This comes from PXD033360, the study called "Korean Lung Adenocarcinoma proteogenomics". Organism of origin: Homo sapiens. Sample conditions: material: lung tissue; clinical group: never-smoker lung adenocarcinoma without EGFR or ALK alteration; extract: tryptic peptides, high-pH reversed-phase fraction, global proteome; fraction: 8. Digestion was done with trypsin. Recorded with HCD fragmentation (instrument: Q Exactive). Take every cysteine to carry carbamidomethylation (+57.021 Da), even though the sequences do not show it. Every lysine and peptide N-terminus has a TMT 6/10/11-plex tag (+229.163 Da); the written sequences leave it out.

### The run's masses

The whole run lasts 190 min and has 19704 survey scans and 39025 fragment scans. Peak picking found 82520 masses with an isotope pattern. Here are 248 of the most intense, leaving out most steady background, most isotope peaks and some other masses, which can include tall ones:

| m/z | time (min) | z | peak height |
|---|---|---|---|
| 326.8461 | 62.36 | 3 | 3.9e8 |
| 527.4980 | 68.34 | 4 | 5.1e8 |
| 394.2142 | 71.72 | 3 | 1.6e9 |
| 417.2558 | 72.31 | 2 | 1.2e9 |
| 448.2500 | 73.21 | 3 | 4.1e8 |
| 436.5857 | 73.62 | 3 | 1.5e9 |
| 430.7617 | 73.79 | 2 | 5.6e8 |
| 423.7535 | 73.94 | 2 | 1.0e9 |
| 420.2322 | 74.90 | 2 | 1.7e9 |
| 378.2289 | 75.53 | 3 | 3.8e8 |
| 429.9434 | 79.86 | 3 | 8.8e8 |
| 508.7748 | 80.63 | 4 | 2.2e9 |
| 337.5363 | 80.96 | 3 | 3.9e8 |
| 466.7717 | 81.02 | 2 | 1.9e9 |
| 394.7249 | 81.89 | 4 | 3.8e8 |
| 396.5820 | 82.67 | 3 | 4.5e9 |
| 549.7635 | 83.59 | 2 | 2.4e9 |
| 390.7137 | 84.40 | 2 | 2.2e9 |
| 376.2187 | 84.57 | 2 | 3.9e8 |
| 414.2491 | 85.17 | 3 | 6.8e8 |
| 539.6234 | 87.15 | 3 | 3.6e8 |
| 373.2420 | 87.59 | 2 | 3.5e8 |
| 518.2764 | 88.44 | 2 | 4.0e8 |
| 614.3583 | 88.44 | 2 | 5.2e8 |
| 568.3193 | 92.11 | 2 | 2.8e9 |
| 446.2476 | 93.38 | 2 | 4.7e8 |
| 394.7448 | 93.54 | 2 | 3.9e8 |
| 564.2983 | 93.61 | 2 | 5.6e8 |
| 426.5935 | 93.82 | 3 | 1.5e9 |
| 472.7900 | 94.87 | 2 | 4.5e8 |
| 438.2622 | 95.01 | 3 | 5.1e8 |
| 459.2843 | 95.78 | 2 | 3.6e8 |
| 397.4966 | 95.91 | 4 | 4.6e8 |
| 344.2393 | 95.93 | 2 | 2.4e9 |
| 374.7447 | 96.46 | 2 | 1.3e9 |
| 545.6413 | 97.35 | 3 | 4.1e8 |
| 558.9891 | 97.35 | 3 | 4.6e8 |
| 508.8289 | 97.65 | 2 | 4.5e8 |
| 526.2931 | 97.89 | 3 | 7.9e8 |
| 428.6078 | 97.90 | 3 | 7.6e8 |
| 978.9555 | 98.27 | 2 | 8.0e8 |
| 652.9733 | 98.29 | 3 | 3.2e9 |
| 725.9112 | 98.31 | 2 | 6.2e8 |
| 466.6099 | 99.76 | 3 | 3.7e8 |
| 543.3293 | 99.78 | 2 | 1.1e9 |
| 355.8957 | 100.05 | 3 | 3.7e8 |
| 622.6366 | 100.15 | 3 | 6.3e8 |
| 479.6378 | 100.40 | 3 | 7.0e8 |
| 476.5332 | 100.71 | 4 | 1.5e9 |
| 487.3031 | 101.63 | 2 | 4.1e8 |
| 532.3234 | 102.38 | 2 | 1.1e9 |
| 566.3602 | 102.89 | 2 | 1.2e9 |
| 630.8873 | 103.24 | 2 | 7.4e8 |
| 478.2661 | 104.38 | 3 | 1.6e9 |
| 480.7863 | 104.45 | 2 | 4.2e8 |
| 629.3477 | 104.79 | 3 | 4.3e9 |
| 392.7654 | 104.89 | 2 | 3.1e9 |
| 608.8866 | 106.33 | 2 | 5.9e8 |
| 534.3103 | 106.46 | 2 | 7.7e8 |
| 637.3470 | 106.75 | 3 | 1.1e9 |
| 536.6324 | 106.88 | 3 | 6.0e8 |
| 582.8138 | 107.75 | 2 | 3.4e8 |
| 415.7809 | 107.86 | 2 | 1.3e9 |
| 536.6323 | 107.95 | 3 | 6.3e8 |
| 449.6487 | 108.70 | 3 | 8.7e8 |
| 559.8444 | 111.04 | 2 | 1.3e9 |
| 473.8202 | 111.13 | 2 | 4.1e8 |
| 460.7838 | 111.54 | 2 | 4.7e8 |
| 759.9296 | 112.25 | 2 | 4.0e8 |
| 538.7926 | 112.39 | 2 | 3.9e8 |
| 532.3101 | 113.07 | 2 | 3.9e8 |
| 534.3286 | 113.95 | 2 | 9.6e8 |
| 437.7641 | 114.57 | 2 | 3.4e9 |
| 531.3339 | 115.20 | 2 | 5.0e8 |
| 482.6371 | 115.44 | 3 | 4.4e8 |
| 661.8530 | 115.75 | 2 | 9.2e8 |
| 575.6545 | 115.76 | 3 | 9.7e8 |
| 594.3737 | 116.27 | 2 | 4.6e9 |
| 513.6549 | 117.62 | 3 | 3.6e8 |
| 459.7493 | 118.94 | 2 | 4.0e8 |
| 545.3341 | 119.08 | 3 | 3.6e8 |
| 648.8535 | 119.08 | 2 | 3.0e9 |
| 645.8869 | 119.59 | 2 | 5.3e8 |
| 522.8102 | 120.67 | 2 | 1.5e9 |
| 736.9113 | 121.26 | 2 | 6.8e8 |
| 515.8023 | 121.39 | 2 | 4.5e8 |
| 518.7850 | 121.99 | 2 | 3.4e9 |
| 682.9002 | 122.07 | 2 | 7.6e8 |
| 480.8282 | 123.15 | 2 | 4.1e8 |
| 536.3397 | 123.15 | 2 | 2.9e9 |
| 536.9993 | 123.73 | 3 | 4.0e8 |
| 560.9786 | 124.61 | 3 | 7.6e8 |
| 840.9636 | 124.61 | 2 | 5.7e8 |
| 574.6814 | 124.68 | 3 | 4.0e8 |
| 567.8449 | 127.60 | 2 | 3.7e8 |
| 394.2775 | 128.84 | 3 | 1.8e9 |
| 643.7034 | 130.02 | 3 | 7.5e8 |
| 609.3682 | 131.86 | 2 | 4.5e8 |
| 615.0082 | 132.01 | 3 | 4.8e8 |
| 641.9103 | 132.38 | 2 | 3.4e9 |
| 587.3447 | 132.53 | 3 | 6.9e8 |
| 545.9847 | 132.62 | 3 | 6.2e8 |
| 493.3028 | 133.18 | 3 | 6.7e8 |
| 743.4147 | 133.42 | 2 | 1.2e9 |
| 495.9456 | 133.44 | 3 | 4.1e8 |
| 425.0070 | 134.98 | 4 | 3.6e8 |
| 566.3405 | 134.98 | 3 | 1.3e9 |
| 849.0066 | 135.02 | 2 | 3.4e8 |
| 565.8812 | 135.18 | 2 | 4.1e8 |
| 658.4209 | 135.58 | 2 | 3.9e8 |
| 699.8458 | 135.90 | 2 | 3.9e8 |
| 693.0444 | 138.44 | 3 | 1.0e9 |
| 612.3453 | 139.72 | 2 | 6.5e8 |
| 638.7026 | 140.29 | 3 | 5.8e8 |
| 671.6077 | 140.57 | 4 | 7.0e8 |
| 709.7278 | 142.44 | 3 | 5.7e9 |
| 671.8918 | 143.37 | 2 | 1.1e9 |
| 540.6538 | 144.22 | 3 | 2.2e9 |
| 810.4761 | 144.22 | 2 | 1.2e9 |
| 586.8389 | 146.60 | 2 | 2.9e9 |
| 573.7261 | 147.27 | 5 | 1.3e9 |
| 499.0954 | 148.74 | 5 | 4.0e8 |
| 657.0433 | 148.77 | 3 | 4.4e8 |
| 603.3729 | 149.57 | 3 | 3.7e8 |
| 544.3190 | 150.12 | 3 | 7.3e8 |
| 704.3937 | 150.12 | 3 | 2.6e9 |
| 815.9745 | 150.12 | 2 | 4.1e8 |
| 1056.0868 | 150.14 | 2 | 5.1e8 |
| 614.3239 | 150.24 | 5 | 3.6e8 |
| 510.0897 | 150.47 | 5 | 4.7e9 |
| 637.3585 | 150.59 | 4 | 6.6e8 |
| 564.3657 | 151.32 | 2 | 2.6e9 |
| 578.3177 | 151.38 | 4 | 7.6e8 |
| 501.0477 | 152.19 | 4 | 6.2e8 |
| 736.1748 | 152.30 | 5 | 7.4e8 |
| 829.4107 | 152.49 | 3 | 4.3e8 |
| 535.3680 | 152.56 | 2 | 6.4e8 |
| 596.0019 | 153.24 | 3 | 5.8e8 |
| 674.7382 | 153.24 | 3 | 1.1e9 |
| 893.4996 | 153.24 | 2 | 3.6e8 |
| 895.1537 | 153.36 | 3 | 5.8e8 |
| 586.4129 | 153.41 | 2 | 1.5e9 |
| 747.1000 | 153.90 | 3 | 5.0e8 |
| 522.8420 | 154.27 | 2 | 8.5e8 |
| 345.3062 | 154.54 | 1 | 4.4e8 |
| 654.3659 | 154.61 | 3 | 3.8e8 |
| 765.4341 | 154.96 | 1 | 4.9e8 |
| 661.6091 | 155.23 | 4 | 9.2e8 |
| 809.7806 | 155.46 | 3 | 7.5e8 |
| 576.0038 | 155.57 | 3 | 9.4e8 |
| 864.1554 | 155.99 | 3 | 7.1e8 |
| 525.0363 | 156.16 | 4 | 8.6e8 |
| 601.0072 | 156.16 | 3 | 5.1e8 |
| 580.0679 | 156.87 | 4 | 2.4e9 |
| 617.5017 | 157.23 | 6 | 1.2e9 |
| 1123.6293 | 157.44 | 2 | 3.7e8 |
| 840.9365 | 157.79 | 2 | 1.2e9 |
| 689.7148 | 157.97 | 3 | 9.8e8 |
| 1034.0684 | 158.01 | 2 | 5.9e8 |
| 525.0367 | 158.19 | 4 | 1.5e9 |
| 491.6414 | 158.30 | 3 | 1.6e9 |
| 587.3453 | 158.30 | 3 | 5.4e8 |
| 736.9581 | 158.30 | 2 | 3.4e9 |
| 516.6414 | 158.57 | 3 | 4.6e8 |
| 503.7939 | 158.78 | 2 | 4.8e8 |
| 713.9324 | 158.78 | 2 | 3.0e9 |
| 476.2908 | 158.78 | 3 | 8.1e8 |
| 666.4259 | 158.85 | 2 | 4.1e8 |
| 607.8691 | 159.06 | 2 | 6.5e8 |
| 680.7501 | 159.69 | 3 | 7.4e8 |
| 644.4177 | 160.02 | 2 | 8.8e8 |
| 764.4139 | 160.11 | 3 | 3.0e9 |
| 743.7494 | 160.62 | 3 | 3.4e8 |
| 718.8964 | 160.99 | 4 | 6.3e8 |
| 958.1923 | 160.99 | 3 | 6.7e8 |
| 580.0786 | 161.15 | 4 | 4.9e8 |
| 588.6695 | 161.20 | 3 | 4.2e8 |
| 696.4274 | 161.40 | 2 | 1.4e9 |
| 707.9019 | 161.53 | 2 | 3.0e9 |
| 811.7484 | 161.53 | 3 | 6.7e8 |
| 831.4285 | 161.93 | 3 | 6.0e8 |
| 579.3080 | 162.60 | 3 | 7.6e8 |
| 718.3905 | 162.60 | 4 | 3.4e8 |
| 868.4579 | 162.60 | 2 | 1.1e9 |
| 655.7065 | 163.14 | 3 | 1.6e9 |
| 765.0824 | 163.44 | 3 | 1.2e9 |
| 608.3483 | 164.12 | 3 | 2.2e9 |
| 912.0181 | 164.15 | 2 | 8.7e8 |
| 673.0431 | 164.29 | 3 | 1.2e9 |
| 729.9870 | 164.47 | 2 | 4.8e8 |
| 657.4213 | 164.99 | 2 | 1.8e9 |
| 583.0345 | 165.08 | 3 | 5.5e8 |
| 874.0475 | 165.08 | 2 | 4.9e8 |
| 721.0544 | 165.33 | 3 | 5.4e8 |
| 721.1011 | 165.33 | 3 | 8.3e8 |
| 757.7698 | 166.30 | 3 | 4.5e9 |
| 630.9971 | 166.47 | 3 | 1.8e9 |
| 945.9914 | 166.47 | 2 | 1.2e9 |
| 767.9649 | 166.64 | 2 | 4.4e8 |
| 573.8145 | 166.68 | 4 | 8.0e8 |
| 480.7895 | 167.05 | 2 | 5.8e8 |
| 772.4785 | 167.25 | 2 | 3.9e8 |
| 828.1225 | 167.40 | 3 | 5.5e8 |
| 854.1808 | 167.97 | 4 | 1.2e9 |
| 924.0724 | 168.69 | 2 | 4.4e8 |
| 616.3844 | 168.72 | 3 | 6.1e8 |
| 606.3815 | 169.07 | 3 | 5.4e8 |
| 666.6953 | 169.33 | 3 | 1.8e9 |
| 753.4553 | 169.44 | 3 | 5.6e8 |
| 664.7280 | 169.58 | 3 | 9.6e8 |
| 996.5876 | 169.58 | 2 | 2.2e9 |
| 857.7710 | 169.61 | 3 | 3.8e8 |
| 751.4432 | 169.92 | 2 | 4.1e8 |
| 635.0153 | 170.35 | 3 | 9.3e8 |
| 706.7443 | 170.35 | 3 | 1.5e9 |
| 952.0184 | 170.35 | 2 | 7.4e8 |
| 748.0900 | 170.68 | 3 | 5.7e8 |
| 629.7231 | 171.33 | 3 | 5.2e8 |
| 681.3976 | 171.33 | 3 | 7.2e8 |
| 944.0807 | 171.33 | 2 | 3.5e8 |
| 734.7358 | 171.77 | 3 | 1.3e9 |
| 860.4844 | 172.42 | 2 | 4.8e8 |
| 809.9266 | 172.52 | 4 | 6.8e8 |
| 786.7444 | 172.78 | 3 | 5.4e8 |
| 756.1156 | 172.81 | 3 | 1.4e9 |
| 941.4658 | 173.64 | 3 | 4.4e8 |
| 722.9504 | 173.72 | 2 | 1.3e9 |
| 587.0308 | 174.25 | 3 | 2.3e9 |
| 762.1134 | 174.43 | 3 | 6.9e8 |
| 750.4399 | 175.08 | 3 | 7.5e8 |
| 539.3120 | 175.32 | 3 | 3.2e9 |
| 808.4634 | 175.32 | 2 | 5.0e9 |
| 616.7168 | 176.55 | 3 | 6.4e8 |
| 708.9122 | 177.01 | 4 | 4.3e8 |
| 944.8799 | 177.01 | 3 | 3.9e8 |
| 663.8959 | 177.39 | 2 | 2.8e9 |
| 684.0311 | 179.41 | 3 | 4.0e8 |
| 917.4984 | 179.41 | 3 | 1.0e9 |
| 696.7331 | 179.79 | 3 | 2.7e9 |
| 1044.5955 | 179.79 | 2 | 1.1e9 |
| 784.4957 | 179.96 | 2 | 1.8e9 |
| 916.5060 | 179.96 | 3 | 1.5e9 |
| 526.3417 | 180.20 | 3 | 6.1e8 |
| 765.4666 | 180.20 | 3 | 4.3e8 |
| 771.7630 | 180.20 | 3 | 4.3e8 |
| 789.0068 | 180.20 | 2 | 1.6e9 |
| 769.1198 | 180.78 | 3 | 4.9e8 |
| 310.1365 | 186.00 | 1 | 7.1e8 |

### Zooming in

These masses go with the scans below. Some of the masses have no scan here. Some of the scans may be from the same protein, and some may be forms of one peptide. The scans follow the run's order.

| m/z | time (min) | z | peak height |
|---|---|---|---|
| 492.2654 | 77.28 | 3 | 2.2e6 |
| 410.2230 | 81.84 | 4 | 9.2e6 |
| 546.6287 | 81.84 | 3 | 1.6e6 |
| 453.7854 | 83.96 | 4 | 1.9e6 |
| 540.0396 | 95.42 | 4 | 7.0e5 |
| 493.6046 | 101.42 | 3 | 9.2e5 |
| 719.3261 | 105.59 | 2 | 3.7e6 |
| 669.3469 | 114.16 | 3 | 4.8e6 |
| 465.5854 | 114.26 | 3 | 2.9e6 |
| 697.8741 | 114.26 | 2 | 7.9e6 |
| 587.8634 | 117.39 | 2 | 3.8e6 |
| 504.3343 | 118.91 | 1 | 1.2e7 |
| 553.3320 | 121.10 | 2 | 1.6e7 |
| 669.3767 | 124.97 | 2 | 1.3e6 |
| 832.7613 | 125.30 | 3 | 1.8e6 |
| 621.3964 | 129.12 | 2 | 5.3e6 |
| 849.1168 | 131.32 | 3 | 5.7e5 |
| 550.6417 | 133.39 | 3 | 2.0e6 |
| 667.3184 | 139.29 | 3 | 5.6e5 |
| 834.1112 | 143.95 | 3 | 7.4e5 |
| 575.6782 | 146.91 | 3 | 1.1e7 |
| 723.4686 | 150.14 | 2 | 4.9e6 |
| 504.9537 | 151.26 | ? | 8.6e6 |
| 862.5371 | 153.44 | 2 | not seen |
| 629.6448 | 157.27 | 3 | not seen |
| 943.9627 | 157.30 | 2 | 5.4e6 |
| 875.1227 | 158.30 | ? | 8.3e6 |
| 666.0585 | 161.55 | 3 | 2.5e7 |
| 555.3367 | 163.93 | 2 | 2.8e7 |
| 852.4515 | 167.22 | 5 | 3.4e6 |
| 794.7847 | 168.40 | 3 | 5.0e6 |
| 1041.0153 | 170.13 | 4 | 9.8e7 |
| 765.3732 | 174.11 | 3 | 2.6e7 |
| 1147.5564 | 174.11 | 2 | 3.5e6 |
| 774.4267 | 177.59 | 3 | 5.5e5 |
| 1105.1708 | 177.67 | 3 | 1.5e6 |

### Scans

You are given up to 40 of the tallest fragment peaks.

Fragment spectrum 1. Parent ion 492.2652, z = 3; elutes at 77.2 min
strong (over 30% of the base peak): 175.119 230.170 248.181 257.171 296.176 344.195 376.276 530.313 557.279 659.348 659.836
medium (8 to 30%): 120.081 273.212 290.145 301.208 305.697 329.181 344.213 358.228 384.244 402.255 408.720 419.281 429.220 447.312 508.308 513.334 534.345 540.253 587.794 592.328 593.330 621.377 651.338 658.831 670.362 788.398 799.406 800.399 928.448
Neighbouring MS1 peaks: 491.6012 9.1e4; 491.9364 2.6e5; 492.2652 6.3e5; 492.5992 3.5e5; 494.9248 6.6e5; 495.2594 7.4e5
Leading candidate: ATQEELQRDR (confidence 99%)
From: Epidermal growth factor receptor kinase substrate 8-like protein 1 (EPS8L1, Q8TE68)
What each peak is:
230.17: cleaved tag
175.12: y1
557.28: y4-NH3
530.31: b3
659.35: b4
344.20: y5^2
788.40: b5
402.26: b2
301.21: b1
670.36: y5-NH3
587.79: y9^2
408.72: y6^2
799.41: y6-NH3
290.15: y2
593.33: b8^2
273.21: a1
384.24: b2-H2O
429.22: y3-NH3
928.45: y7-NH3

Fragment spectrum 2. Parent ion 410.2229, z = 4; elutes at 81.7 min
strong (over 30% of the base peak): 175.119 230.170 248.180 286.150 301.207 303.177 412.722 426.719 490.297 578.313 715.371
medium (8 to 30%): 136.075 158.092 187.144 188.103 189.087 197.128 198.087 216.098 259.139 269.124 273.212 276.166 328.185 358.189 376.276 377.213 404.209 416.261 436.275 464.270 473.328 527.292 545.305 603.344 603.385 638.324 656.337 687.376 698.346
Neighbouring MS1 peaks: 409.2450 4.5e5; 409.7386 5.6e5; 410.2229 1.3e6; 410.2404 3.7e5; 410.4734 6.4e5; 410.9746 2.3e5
Leading candidate: AYNHHIQELQR (confidence 99%)
From: Vacuolar protein sorting-associated protein 18 homolog (VPS18, Q9P253)
What each peak is:
715.37: b4
175.12: y1
578.31: b3
230.17: cleaved tag
303.18: y2
426.72: b5^2
301.21: b1
286.15: y2-NH3
687.38: a4
416.26: y3
698.35: b4-NH3
136.08: imm(Y)
545.31: y4
158.09: y1-NH3
273.21: a1
464.27: b2
656.34: y5-NH3
358.19: b4^2
527.29: y4-H2O
436.28: a2

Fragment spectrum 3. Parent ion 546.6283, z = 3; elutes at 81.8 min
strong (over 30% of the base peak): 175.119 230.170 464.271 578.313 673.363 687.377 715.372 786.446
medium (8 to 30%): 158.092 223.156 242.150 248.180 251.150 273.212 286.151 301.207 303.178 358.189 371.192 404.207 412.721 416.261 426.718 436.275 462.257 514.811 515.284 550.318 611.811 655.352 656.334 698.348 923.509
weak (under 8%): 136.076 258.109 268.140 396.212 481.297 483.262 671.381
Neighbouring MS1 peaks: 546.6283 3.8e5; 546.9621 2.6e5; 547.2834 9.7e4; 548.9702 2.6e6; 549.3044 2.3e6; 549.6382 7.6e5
Same neutral mass as scan 2, in a different charge state and at about the same time. The peaks in common include that scan's b2, b3, b4, b4^2, b5^2, y1, y2 and y3.
Leading candidate: AYNHHIQELQR (confidence 99%)
From: Vacuolar protein sorting-associated protein 18 homolog (VPS18, Q9P253)
What each peak is:
578.31: b3
786.45: y6
715.37: b4
673.36: y5
687.38: a4
175.12: y1
464.27: b2
230.17: cleaved tag
223.16: internal HI-CO
301.21: b1
550.32: a3
698.35: b4-NH3
923.51: y7
416.26: y3
426.72: b5^2
656.33: y5-NH3
286.15: y2-NH3
242.15: internal IQ
462.26: y7^2
371.19: internal IQE
158.09: y1-NH3
273.21: a1
436.28: a2
251.15: internal HI
655.35: y5-H2O
303.18: y2
358.19: b4^2
611.81: b8^2
483.26: b6^2
136.08: imm(Y)
258.11: internal QE

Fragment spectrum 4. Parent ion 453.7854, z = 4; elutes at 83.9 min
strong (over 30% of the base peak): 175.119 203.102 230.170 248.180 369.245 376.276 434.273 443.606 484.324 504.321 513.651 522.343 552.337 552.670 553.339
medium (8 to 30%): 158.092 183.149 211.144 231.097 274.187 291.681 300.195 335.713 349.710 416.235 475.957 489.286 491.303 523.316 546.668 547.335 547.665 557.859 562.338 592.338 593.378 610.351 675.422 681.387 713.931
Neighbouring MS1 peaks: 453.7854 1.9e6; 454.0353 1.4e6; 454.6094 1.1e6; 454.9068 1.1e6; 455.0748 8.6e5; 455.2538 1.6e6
Leading candidate: RPGSAATTKPIVR (confidence 99%)
From: Centrosomal protein of 131 kDa (CEP131, Q9UPN4)
What each peak is:
230.17: cleaved tag
175.12: y1
443.61: b9^3
484.32: y4
513.65: b11^3
522.34: y7^2
203.10: internal TT
557.86: y8^2
610.35: b4-NH3
593.38: y9^2
546.67: b12^3
158.09: y1-NH3
211.14: internal PI
681.39: b5-NH3
713.93: y12^2
523.32: b3-NH3
475.96: b10^3
349.71: b5^2
183.15: internal PI-CO
274.19: y2

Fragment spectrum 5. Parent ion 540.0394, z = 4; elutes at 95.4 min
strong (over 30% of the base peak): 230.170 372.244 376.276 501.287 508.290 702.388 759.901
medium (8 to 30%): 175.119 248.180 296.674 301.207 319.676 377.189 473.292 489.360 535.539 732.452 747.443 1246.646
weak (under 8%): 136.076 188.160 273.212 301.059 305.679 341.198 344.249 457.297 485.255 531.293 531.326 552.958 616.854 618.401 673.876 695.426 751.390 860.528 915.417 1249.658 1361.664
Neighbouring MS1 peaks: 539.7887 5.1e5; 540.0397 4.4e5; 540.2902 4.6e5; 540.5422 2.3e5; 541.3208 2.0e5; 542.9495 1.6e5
Leading candidate: AAEHN[Deamidated]GNSERIEEIK with an M+1 precursor (confidence 90%)
From: F-actin-uncapping protein LRRC16A (CARMIL1, Q5VZK9)
What each peak is:
501.29: b3
230.17: cleaved tag
376.28: y1
702.39: y10^2
372.24: b2
759.90: y11^2
473.29: a3
319.68: b4^2
377.19: b5^2
489.36: y2
301.21: b1
747.44: y4
616.85: y8^2
618.40: y3
273.21: a1
344.25: a2
673.88: y9^2
751.39: y11-NH3^2
860.53: y5

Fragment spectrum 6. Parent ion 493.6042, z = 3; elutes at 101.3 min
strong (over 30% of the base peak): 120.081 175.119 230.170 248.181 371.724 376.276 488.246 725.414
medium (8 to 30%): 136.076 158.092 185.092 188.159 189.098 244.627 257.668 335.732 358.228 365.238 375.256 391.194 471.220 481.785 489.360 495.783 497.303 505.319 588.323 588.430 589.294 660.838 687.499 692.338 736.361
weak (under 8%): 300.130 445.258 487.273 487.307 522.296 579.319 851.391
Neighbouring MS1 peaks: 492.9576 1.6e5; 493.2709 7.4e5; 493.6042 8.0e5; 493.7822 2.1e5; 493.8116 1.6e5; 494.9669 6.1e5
Leading candidate: QRIDFTPSER with an M+1 precursor (confidence 99%)
From: Vacuolar protein sorting-associated protein 18 homolog (VPS18, Q9P253)
What each peak is:
230.17: cleaved tag
371.72: b4^2
175.12: y1
488.25: y4
120.08: imm(F)
725.41: b4-NH3
736.36: y6
257.67: b2^2
497.30: b2-NH3
495.78: b6^2
471.22: y4-NH3
158.09: y1-NH3
358.23: b1
244.63: y4^2
391.19: y3
589.29: y5
185.09: internal PS
851.39: y7
445.26: b5^2

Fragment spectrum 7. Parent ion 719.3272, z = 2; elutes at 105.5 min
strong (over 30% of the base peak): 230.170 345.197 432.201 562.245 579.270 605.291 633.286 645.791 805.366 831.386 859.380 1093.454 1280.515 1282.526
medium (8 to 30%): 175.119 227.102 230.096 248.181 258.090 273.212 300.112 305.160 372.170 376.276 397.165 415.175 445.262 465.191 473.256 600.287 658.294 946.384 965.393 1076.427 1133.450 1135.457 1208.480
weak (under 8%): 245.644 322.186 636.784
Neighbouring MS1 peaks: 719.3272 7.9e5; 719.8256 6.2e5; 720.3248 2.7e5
Leading candidate: DQCPEPCRF (confidence 99%)
From: Agrin (AGRN, O00468)
What each peak is:
859.38: b5
579.27: y4
345.20: b1
633.29: b3
1093.45: y8
230.17: cleaved tag
605.29: a3
805.37: y6
562.25: y4-NH3
831.39: a5
473.26: b2
258.09: internal CP
445.26: a2
465.19: y3-NH3
305.16: y2-NH3
227.10: internal PE
965.39: y7
1076.43: y8-NH3
230.10: internal CP-CO
636.78: b8^2
322.19: y2

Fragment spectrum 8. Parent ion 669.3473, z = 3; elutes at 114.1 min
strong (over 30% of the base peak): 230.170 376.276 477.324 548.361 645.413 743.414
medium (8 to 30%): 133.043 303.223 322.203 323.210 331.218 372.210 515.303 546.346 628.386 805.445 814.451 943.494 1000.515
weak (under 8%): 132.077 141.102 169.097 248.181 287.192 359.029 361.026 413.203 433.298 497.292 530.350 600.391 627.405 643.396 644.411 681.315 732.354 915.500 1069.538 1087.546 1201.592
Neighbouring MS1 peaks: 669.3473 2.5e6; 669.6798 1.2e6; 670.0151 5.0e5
Leading candidate: TPSLDAEGSNCPATK (confidence 99%)
From: Agrin (AGRN, O00468)
What each peak is:
645.41: y4
743.41: b5
477.32: y2
548.36: y3
230.17: cleaved tag
376.28: y1
331.22: b1
814.45: b6
943.49: b7
515.30: b3
628.39: b4
323.21: y4^2
1000.52: b8
133.04: imm(C(cam))
805.45: y5
303.22: a1
1201.59: b10
169.10: internal PA
915.50: a7
627.41: y4-H2O
530.35: y3-H2O
600.39: a4
1087.55: b9
141.10: internal PA-CO
497.29: b3-H2O
1069.54: b9-H2O
681.32: y11-NH3^2
413.20: internal PSLD

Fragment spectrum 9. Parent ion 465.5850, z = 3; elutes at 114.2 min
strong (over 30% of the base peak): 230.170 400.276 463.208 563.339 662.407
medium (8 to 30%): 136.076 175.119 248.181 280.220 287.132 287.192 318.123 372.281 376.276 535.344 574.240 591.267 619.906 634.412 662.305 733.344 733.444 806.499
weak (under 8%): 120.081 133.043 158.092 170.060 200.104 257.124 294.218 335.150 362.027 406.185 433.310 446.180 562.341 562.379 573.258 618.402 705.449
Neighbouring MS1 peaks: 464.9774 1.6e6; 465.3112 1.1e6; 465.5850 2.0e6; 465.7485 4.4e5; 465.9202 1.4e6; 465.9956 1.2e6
Leading candidate: GLYVAAQGACR (confidence 99%)
From: Agrin (AGRN, O00468)
What each peak is:
563.34: b3
400.28: b2
662.41: b4
463.21: y4
230.17: cleaved tag
535.34: a3
733.44: b5
574.24: y5-NH3
175.12: y1
372.28: a2
591.27: y5
662.31: y6
733.34: y7
318.12: y2-NH3
136.08: imm(Y)
634.41: a4
287.19: b1
133.04: imm(C(cam))
406.19: y3
335.15: y2
257.12: internal AQG
158.09: y1-NH3
446.18: y4-NH3
705.45: a5
200.10: internal AQ

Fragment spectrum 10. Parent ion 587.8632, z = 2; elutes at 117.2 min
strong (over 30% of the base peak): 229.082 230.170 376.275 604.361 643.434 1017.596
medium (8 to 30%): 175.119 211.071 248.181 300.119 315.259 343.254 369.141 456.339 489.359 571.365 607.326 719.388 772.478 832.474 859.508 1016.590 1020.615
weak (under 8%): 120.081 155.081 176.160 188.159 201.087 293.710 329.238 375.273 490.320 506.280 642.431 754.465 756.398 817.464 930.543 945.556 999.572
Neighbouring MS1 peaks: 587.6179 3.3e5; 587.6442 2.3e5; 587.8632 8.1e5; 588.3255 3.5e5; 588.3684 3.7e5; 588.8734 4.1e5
Leading candidate: LLDGGNK (confidence 95%)
From: Agrin (AGRN, O00468) (or a close relative)
What each peak is:
230.17: cleaved tag
376.28: y1
604.36: y4
571.37: b3
343.25: b1
315.26: a1
832.47: y6
719.39: y5
456.34: b2
490.32: y2

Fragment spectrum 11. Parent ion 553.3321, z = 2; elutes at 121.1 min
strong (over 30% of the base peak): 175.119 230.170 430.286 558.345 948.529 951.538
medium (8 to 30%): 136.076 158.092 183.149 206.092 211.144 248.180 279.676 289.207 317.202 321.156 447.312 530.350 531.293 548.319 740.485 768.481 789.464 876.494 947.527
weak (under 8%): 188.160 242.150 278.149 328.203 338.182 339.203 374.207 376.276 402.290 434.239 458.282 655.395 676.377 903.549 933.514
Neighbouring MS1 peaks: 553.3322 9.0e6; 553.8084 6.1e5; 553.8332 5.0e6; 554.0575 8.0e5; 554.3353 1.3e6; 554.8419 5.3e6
Leading candidate: SLQPLYR (confidence 99%)
From: Deoxyribonuclease-2-alpha (DNASE2, O00115)
What each peak is:
558.35: b3
175.12: y1
230.17: cleaved tag
430.29: b2
321.16: y2-NH3
768.48: b5
136.08: imm(Y)
317.20: b1
548.32: y4
531.29: y4-NH3
789.46: y6
530.35: a3
211.14: internal PL
158.09: y1-NH3
183.15: internal PL-CO
740.49: a5
289.21: a1
402.29: a2
655.40: b4
242.15: internal LQ
676.38: y5
338.18: y2
339.20: internal LQP
374.21: internal PLY
434.24: y3-NH3

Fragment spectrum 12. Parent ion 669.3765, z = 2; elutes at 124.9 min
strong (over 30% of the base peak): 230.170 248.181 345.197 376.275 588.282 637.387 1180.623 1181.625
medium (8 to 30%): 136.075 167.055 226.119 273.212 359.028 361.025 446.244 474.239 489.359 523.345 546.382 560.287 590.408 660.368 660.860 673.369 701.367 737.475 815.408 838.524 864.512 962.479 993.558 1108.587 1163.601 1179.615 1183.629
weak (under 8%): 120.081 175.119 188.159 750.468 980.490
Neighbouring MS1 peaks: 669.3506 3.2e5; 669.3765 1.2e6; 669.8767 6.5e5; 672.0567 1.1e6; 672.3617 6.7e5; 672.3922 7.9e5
Leading candidate: DENINFK (confidence 99%)
From: Nuclear autoantigen Sp-100 (SP100, P23497)
What each peak is:
230.17: cleaved tag
376.28: y1
588.28: b3
345.20: b1
637.39: y3
815.41: b5
474.24: b2
673.37: a4
523.35: y2
701.37: b4
864.51: y5
446.24: a2
962.48: b6
660.86: prec-NH3^2
660.37: prec-H2O^2
560.29: a3
993.56: y6
120.08: imm(F)
750.47: y4

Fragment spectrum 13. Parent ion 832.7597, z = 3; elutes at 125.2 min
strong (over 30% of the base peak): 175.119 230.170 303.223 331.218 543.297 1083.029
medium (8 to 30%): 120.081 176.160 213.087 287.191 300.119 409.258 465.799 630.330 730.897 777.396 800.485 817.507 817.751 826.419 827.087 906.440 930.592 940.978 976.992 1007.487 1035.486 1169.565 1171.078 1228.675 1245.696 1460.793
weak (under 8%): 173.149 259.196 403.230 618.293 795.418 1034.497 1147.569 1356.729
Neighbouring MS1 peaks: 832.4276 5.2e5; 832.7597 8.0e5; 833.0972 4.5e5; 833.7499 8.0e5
Leading candidate: TPDSFEESQGEEIGKVER with an M+1 precursor (confidence 99%)
From: F-actin-uncapping protein LRRC16A (CARMIL1, Q5VZK9)
What each peak is:
230.17: cleaved tag
331.22: b1
543.30: b3
1083.03: y17^2
175.12: y1
303.22: a1
777.40: b5
906.44: b6
630.33: b4
976.99: y15^2
730.90: y11^2
800.49: y5-NH3
1245.70: y9
120.08: imm(F)
817.51: y5
1035.49: b7
930.59: y6
300.12: internal PDS
465.80: y6^2
826.42: prec-H2O^3
1460.79: y11
213.09: internal PD
409.26: y5^2
1228.68: y9-NH3
1007.49: a7
403.23: y3
1034.50: y16^2
795.42: y12^2
1356.73: y10-NH3

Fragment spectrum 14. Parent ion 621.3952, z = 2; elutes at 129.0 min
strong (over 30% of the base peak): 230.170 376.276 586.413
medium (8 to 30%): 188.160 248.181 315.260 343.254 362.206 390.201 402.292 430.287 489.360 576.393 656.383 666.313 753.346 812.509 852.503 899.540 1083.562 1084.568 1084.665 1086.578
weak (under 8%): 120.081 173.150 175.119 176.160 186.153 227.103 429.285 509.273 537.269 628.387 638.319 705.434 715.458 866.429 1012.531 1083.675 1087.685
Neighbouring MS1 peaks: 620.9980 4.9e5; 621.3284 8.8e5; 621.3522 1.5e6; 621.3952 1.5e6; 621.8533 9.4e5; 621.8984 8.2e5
Leading candidate: LSPEPLK (confidence 99%)
From: F-actin-uncapping protein LRRC16A (CARMIL1, Q5VZK9)
What each peak is:
230.17: cleaved tag
586.41: y3
376.28: y1
430.29: b2
343.25: b1
812.51: y5
315.26: a1
656.38: b4
899.54: y6
402.29: a2
489.36: y2
628.39: a4
715.46: y4
227.10: internal PE

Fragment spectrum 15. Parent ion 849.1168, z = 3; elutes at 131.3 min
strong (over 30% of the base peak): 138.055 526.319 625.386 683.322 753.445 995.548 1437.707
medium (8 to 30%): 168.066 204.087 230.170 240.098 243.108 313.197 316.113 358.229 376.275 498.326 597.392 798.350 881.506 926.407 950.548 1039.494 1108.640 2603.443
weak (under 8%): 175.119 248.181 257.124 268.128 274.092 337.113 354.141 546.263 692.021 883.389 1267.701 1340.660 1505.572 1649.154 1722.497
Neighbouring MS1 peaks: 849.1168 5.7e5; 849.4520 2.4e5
Leading candidate: GAPAVQQNIPSTLLQDHENQR (confidence 99%)
From: Actin nucleation-promoting factor WAS (WAS, P42768)
What each peak is:
526.32: b4
625.39: b5
1437.71: y12
683.32: y5
753.45: b6
995.55: b8
230.17: cleaved tag
358.23: b2
243.11: internal QN
881.51: b7
597.39: a5
498.33: a4
798.35: y6
1039.49: y8
926.41: y7
1108.64: b9
1340.66: y11
546.26: y4
257.12: internal QQ
175.12: y1

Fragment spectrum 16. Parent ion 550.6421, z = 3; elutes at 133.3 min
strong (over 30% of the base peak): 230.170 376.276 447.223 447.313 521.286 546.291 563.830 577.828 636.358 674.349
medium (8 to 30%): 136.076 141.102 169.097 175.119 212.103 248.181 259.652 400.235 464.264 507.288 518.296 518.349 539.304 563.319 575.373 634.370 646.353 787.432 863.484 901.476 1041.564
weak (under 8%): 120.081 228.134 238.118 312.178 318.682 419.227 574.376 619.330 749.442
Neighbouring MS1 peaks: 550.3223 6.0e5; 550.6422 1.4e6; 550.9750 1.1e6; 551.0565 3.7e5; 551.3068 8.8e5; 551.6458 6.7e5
Leading candidate: GCVQLNLPNLHR (confidence 99%)
From: DNA repair protein complementing XP-C cells (XPC, Q01831)
What each peak is:
636.36: y5
230.17: cleaved tag
674.35: b4
447.22: b2
546.29: b3
175.12: y1
901.48: b6
518.30: a3
863.48: y7
787.43: b5
539.30: y4
646.35: a4
318.68: y5^2
749.44: y6
419.23: a2
619.33: y5-NH3
312.18: y2

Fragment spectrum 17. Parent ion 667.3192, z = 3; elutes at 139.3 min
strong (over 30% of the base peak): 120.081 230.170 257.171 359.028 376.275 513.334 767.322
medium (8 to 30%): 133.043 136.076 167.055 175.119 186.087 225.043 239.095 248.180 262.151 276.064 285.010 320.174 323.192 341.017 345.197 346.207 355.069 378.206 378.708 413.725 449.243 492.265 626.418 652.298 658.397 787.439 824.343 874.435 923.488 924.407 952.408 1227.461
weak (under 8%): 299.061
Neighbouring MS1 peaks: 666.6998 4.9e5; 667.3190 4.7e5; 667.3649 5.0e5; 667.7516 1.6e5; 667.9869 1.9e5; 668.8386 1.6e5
Leading candidate: DFCDGQCDFLHK (confidence 99%)
From: Zinc finger protein castor homolog 1 (CASZ1, Q86V15)
What each peak is:
230.17: cleaved tag
376.28: y1
513.33: y2
767.32: b4
120.08: imm(F)
257.17: y2^2
1227.46: b8
952.41: b6
626.42: y3
652.30: b3
345.20: b1
492.27: b2
276.06: internal CD
824.34: b5
924.41: a6
133.04: imm(C(cam))
186.09: internal GQ

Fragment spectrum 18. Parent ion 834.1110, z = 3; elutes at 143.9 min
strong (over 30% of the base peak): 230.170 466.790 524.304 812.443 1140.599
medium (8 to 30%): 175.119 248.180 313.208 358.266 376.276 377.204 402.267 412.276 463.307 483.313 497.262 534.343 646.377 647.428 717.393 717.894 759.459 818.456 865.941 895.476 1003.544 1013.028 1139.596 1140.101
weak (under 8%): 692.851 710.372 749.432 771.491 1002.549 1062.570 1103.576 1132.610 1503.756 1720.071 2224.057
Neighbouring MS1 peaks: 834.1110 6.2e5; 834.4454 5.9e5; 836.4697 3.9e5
Leading candidate: M[Oxidation]VAYLQDSALDDERLASK with an M+1 precursor (confidence 99%)
From: GRB10-interacting GYF protein 2 (GIGYF2, Q6Y7W6)
What each peak is:
812.44: prec-CH4SO^3
466.79: y6^2
230.17: cleaved tag
524.30: y7^2
376.28: y1
717.89: y11^2 13C
534.34: y3
358.27: y1-H2O
483.31: b3-CH4SO
717.39: y11^2
759.46: b5-CH4SO
463.31: y2
646.38: b4-CH4SO
412.28: b2-CH4SO
647.43: y4
895.48: y14^2
1003.54: b7-CH4SO 13C
377.20: b1
402.27: y5^2
1002.55: b7-CH4SO
1503.76: b12-CH4SO
710.37: b4

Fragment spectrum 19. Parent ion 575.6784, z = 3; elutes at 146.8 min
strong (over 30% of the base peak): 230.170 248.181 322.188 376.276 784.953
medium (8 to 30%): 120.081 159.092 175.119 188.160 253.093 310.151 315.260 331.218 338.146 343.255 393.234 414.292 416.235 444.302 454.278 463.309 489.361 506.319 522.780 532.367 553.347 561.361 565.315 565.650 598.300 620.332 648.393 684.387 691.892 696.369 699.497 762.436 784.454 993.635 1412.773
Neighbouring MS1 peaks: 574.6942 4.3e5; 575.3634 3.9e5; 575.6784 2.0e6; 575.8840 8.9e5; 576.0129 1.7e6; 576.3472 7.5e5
Leading candidate: LAFSNFGNLRK (confidence 98%)
From: Liprin-beta-1 (PPFIBP1, Q86W92)
What each peak is:
230.17: cleaved tag
376.28: y1
120.08: imm(F)
762.44: b5
414.29: b2
343.26: b1
691.89: y10^2
561.36: b3
315.26: a1
648.39: b4

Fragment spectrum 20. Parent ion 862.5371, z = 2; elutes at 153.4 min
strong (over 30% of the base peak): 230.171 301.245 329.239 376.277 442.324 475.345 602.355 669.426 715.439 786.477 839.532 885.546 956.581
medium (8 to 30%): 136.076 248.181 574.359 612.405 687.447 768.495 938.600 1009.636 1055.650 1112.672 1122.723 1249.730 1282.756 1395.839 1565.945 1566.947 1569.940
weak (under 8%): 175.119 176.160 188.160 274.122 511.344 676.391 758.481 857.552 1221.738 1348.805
Leading candidate: VLCLAVAVGHVK (confidence 99%)
From: Large ribosomal subunit protein uL1 (RPL10A, P62906)
What each peak is:
230.17: cleaved tag
376.28: y1
329.24: b1
786.48: b5
669.43: y4
885.55: b6
475.35: y2
602.36: b3
956.58: b7
715.44: b4
301.25: a1
839.53: y6
442.32: b2
612.41: y3
768.50: y5
1055.65: b8
1395.84: y11
1112.67: b9
938.60: y7
1009.64: y8
1282.76: y10
687.45: a4
1249.73: b10
574.36: a3
1122.72: y9
274.12: internal LC
1221.74: a10
857.55: a6
1348.81: b11
758.48: a5

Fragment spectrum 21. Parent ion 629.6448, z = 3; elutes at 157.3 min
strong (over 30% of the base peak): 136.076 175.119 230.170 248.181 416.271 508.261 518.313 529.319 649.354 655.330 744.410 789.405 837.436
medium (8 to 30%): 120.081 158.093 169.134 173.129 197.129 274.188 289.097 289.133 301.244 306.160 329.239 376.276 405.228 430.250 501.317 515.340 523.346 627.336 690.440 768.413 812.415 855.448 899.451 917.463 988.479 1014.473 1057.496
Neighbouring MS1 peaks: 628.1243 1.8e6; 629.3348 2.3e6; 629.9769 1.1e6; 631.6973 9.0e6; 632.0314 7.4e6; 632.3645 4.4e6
Leading candidate: VSVDNEDSYMLVMR (confidence 99%)
From: Phosphatidylinositol 5-phosphate 4-kinase type-2 gamma (PIP4K2C, Q8TBX8)
What each peak is:
175.12: y1
230.17: cleaved tag
136.08: imm(Y)
649.35: y5
518.31: y4
416.27: b2
744.41: b5
515.34: b3
329.24: b1
855.45: b6-H2O
899.45: y7
405.23: y3
812.42: y6
289.13: y2-NH3
158.09: y1-NH3
1057.50: b8-H2O
1014.47: y8
988.48: b7
306.16: y2
301.24: a1

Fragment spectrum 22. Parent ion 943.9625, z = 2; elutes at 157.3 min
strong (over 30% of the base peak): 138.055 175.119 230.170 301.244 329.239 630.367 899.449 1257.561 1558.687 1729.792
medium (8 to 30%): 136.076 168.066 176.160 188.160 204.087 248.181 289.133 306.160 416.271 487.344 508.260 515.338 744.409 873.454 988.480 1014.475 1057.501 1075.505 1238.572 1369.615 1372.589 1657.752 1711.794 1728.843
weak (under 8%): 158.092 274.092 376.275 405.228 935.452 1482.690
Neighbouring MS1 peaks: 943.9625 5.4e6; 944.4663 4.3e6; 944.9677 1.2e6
Same neutral mass as scan 21, in a different charge state and at about the same time. The peaks in common include scan 21's b3, b5, b7, y1, y2, y3, y7 and y8.
Leading candidate: VSVDNEDSYMLVMR (confidence 99%)
From: Phosphatidylinositol 5-phosphate 4-kinase type-2 gamma (PIP4K2C, Q8TBX8)
What each peak is:
230.17: cleaved tag
899.45: y7
301.24: a1
1257.56: y10
329.24: b1
630.37: b4
1558.69: y13
175.12: y1
416.27: b2
988.48: b7
136.08: imm(Y)
1057.50: b8-H2O
1369.62: b10
1238.57: b9
1075.51: b8
1372.59: y11
515.34: b3
1014.48: y8
306.16: y2
744.41: b5
873.45: b6
289.13: y2-NH3
487.34: a3
1482.69: b11
158.09: y1-NH3
935.45: prec-NH3^2
405.23: y3

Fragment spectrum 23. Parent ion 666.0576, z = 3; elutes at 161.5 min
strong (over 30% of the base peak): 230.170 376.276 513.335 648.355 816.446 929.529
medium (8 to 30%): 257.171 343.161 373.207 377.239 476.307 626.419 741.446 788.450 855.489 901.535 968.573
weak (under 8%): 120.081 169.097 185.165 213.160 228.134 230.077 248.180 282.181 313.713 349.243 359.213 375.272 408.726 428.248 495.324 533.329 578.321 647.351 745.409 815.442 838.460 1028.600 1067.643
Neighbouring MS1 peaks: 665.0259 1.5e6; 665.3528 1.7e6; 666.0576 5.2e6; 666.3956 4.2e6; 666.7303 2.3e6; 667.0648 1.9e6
Leading candidate: FVGDPALVLNDIHK (confidence 99%)
From: Dystroglycan 1 (DAG1, Q14118)
What each peak is:
648.36: b4
816.45: b6
376.28: y1
513.34: y2
230.17: cleaved tag
929.53: b7
257.17: y2^2
626.42: y3
855.49: y5
968.57: y6
377.24: b1
741.45: y4
343.16: internal LND
476.31: b2
788.45: a6
901.54: a7
1028.60: b8
533.33: b3
313.71: y3^2
745.41: b5
1067.64: y7
169.10: internal PA
282.18: internal PAL
185.17: internal LV-CO
230.08: internal ND
495.32: y2-H2O
349.24: a1
120.08: imm(F)
213.16: internal LV
428.25: y5^2
228.13: internal LN
838.46: y5-NH3

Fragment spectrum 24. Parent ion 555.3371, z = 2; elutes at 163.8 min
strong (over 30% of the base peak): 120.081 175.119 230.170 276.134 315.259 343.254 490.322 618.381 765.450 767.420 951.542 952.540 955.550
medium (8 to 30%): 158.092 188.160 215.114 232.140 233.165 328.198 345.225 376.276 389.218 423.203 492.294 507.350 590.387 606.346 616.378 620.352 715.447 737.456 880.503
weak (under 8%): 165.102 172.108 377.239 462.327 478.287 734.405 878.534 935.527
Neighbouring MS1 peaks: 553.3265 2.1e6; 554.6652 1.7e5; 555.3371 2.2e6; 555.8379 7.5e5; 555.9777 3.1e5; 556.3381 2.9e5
Leading candidate: LFQFIGR (confidence 99%)
From: Vacuolar protein sorting-associated protein 18 homolog (VPS18, Q9P253)
What each peak is:
230.17: cleaved tag
618.38: b3
175.12: y1
765.45: b4
120.08: imm(F)
343.25: b1
490.32: b2
767.42: y6
276.13: internal FQ
315.26: a1
737.46: a4
158.09: y1-NH3
215.11: y2-NH3
423.20: internal FQF
232.14: y2
590.39: a3
345.23: y3
492.29: y4
328.20: y3-NH3
389.22: internal QFI
620.35: y5
878.53: b5
462.33: a2

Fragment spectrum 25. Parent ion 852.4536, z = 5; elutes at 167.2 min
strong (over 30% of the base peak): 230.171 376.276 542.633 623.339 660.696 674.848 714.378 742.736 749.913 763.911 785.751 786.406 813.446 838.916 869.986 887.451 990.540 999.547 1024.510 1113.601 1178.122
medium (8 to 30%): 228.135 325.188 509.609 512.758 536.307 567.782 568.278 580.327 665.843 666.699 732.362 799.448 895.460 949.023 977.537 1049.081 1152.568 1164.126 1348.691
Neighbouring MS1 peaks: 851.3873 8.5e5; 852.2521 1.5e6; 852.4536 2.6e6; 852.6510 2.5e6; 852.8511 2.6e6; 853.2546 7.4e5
Leading candidate: ALERREEEANVVLTGTVEEILNVDPVQHTYSCK with an M+1 precursor (confidence 99%)
From: Agrin (AGRN, O00468)
What each peak is:
674.85: y9^2
1178.12: b19^2
887.45: y5
786.41: y4
1024.51: y6
990.54: b16-H2O^2
813.45: b12^2
623.34: y3
742.74: b18^3
785.75: b19^3
542.63: b12^3
376.28: y1
869.99: b13^2
763.91: b11^2
714.38: b10^2
999.55: b16^2
230.17: cleaved tag
838.92: y12^2
1348.69: y9
509.61: b11^3
666.70: b16^3
325.19: internal PVQ
1049.08: b17^2
665.84: y9-H2O^2
732.36: y10^2
580.33: b13^3
895.46: y13^2
536.31: y2
568.28: y7-NH3^2
567.78: y7-H2O^2
228.14: internal LN
949.02: b15^2
1152.57: y7
512.76: y6^2

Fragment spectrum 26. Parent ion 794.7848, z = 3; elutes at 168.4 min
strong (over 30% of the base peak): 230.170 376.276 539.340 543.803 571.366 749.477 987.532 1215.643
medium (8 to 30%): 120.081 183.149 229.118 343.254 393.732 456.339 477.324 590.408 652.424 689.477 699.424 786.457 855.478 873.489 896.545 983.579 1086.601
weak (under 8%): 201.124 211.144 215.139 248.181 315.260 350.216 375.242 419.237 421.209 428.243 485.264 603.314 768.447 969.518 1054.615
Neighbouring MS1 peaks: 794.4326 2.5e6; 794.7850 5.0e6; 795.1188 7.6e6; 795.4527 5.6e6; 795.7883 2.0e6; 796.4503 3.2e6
Leading candidate: IIDQSSNVEIASFPIYK (confidence 99%)
From: Rab GTPase-activating protein 1-like (RABGAP1L, Q5R372)
What each peak is:
749.48: y4
539.34: y2
376.28: y1
987.53: b7
230.17: cleaved tag
1215.64: b9
571.37: b3
699.42: b4
786.46: b5
183.15: internal PI-CO
652.42: y3
873.49: b6
1086.60: b8
120.08: imm(F)
456.34: b2
343.25: b1
983.58: y6
855.48: b6-H2O
896.55: y5
229.12: internal ID
211.14: internal PI
375.24: y4^2
201.12: internal ID-CO
1054.62: y7
969.52: b7-H2O
768.45: b5-H2O
315.26: a1

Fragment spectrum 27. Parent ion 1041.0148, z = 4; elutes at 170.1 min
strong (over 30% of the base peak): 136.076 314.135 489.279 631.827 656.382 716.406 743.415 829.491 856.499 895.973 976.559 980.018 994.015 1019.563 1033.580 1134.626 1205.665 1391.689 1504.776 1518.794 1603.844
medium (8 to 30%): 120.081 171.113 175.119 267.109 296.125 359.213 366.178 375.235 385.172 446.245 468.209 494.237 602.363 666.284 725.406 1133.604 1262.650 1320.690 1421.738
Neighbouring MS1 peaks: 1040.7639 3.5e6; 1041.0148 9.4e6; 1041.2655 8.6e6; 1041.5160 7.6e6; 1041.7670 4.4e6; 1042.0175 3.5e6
Leading candidate: ESPLSLYNEELVSM[Oxidation]NVQGDYEPTDATGFININSLR (confidence 99%)
From: Argininosuccinate synthase (ASS1, P00966)
What each peak is:
1033.58: y9
1134.63: y10
136.08: imm(Y)
716.41: y6
856.50: b6
1603.84: b12
829.49: y7
314.14: internal PTD
1518.79: y14
1504.78: b11
1019.56: b7
743.42: b5
1205.67: y11
1391.69: b10
976.56: y8
656.38: b4
489.28: y4
296.13: internal PTD-H2O
446.25: b2
725.41: b5-H2O
175.12: y1
1320.69: y12
1262.65: b9
385.17: internal PTDA
1133.60: b8
1421.74: y13
359.21: b1
375.24: y3
120.08: imm(F)
602.36: y5

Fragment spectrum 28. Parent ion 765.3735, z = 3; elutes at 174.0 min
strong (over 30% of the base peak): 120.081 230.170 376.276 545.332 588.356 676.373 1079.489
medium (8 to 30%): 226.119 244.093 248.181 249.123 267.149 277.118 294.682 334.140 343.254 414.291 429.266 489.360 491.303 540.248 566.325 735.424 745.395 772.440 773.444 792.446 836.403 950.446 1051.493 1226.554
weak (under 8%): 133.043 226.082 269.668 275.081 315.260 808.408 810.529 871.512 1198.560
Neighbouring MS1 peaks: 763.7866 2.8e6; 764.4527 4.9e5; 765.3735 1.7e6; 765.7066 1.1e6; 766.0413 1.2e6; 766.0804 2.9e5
Leading candidate: IAMMCNEFFEGFPDK (confidence 99%)
From: Protein S100-A4 (S100A4, P26447)
What each peak is:
588.36: y3
376.28: y1
120.08: imm(F)
545.33: b3
230.17: cleaved tag
1079.49: b7
676.37: b4
836.40: b5
414.29: b2
491.30: y2
950.45: b6
792.45: y5
294.68: y3^2
343.25: b1
1051.49: a7
1226.55: b8
277.12: internal EF
244.09: internal NE
334.14: internal FEG
735.42: y4
249.12: internal EF-CO
226.08: internal NE-H2O
133.04: imm(C(cam))
275.08: internal CN
315.26: a1
808.41: a5
1198.56: a8

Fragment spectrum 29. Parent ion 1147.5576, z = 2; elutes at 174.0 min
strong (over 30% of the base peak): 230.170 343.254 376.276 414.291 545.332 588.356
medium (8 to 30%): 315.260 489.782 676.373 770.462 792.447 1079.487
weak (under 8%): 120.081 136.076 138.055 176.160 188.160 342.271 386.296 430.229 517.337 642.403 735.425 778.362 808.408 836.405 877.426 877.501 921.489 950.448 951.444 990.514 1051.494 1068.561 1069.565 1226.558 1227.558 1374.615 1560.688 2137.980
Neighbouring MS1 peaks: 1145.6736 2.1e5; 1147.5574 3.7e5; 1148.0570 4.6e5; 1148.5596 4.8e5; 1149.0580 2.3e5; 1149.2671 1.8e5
Same neutral mass as scan 28, at another charge and at about the same time. Shared peaks include scan 28's b5, b6, b7, b8, y1, y3, y4 and y5.
Leading candidate: IAMMCNEFFEGFPDK (confidence 99%)
From: Protein S100-A4 (S100A4, P26447)
What each peak is:
230.17: cleaved tag
376.28: y1
588.36: y3
414.29: b2
343.25: b1
545.33: b3
315.26: a1
792.45: y5
676.37: b4
1079.49: b7
120.08: imm(F)
1227.56: b8 13C
735.43: y4
836.41: b5
517.34: a3
951.44: b6 13C
1226.56: b8
950.45: b6
386.30: a2
1051.49: a7
808.41: a5
921.49: y6
1068.56: y7

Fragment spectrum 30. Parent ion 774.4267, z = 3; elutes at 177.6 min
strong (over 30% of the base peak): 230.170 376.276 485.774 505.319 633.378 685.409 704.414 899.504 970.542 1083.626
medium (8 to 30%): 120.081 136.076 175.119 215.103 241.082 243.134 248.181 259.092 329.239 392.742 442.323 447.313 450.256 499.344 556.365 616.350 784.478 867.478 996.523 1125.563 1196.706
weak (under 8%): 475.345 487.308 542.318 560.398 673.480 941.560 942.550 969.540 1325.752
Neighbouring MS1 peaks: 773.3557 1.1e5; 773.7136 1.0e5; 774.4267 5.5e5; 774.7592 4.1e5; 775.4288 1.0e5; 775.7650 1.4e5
Leading candidate: VLGGEVDALLEEYAQEK (confidence 99%)
From: RecQ-mediated genome instability protein 1 (RMI1, Q9H9A7)
What each peak is:
970.54: b8
685.41: b5
899.50: b7
376.28: y1
1083.63: b9
230.17: cleaved tag
505.32: y2
704.41: y4
633.38: y3
136.08: imm(Y)
329.24: b1
616.35: y3-NH3
867.48: y5
215.10: internal VD
784.48: b6
243.13: internal LE
442.32: b2
1125.56: y7
499.34: b3
996.52: y6
556.37: b4
259.09: internal EE
1196.71: b10
241.08: internal EE-H2O
1325.75: b11
487.31: y2-H2O
942.55: a8

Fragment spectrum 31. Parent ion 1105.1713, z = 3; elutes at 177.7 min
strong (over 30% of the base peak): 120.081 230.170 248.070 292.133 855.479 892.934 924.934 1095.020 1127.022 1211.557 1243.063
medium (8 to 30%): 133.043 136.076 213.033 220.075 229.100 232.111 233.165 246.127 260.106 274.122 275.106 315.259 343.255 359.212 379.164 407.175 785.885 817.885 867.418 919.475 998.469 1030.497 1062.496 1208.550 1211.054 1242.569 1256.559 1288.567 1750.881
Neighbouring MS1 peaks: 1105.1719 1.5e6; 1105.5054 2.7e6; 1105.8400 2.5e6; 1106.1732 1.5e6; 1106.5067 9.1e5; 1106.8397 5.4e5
Leading candidate: LM[Oxidation]SNLDSNRDNEVDFQEYCVFLSCI (confidence 99%)
From: Protein S100-A4 (S100A4, P26447)
What each peak is:
924.93: b14^2
248.07: internal SC
292.13: y2
120.08: imm(F)
1127.02: b17^2
230.17: cleaved tag
855.48: b6-CH4SO
133.04: imm(C(cam))
998.47: b15^2
136.08: imm(Y)
1062.50: b16^2
274.12: y2-H2O
1288.57: b19^2
817.89: b12^2
343.26: b1
315.26: a1
919.48: b6
867.42: b13^2
379.16: y3
1208.55: b18^2
220.08: internal SC-CO
232.11: internal CV-CO
407.18: internal CVF
260.11: internal CV

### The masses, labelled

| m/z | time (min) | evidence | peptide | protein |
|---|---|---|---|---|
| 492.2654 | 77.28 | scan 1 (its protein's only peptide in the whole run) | ATQEELQRDR | EPS8L1 (rests on one peptide) |
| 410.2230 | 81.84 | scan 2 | AYNHHIQELQR | VPS18 |
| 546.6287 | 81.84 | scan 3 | AYNHHIQELQR | VPS18 |
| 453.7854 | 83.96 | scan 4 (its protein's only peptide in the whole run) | RPGSAATTKPIVR | CEP131 (rests on one peptide) |
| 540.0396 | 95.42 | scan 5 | AAEHN[Deamidated]GNSERIEEIK with an M+1 precursor | CARMIL1 |
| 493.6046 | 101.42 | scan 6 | QRIDFTPSER with an M+1 precursor | VPS18 |
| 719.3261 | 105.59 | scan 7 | DQCPEPCRF | AGRN |
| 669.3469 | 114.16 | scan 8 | TPSLDAEGSNCPATK | AGRN |
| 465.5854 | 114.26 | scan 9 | GLYVAAQGACR | AGRN |
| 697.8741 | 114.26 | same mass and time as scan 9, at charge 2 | GLYVAAQGACR | AGRN |
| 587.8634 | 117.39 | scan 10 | LLDGGNK | AGRN (or a close relative) |
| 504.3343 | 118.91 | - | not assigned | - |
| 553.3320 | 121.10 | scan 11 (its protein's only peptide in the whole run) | SLQPLYR | DNASE2 (rests on one peptide) |
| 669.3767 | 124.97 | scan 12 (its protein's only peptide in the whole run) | DENINFK | SP100 (rests on one peptide) |
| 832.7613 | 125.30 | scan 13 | TPDSFEESQGEEIGKVER with an M+1 precursor | CARMIL1 |
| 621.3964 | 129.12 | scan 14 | LSPEPLK | CARMIL1 |
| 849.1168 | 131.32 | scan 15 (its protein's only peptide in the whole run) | GAPAVQQNIPSTLLQDHENQR | WAS (rests on one peptide) |
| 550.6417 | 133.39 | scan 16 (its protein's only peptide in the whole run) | GCVQLNLPNLHR | XPC (rests on one peptide) |
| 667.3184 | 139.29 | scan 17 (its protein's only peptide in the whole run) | DFCDGQCDFLHK | CASZ1 (rests on one peptide) |
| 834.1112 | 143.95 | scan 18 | M[Oxidation]VAYLQDSALDDERLASK with an M+1 precursor | GIGYF2 |
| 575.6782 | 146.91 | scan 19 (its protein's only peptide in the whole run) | LAFSNFGNLRK | PPFIBP1 (rests on one peptide) |
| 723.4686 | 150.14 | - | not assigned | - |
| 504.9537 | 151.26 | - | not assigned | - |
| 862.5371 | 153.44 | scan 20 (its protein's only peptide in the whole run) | VLCLAVAVGHVK | RPL10A (rests on one peptide) |
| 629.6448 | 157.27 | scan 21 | VSVDNEDSYMLVMR | PIP4K2C |
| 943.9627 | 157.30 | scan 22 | VSVDNEDSYMLVMR | PIP4K2C |
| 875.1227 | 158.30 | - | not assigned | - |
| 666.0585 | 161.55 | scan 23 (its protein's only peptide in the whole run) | FVGDPALVLNDIHK | DAG1 (rests on one peptide) |
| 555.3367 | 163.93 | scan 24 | LFQFIGR | VPS18 |
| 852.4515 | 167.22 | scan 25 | ALERREEEANVVLTGTVEEILNVDPVQHTYSCK with an M+1 precursor | AGRN |
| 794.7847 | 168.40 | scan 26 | IIDQSSNVEIASFPIYK | RABGAP1L |
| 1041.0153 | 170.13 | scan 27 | ESPLSLYNEELVSM[Oxidation]NVQGDYEPTDATGFININSLR | ASS1 |
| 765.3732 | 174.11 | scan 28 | IAMMCNEFFEGFPDK | S100A4 |
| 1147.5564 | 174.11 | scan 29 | IAMMCNEFFEGFPDK | S100A4 |
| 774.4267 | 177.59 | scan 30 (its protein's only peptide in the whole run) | VLGGEVDALLEEYAQEK | RMI1 (rests on one peptide) |
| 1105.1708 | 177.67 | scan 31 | LM[Oxidation]SNLDSNRDNEVDFQEYCVFLSCI | S100A4 |

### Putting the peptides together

- Scans 2, 3, 6 and 24: 3 peptides of Vacuolar protein sorting-associated protein 18 homolog (VPS18, Q9P253). These scans cover residues 47-56, 228-234 and 811-821 of its 973 residues.
- Scans 5, 13 and 14: 3 peptides of F-actin-uncapping protein LRRC16A (CARMIL1, Q5VZK9). These scans cover residues 436-442 and 1113-1145 of its 1371 residues.
- Scans 7, 8, 9, 10 and 25: 5 peptides of Agrin (AGRN, O00468). These scans cover residues 35-67, 85-91, 393-401, 741-751 and 1118-1132 of its 2068 residues. 1 of the peptides could also come from a close relative.
- Scans 28, 29 and 31: 2 peptides of Protein S100-A4 (S100A4, P26447). These scans cover residues 58-96 of its 101 residues.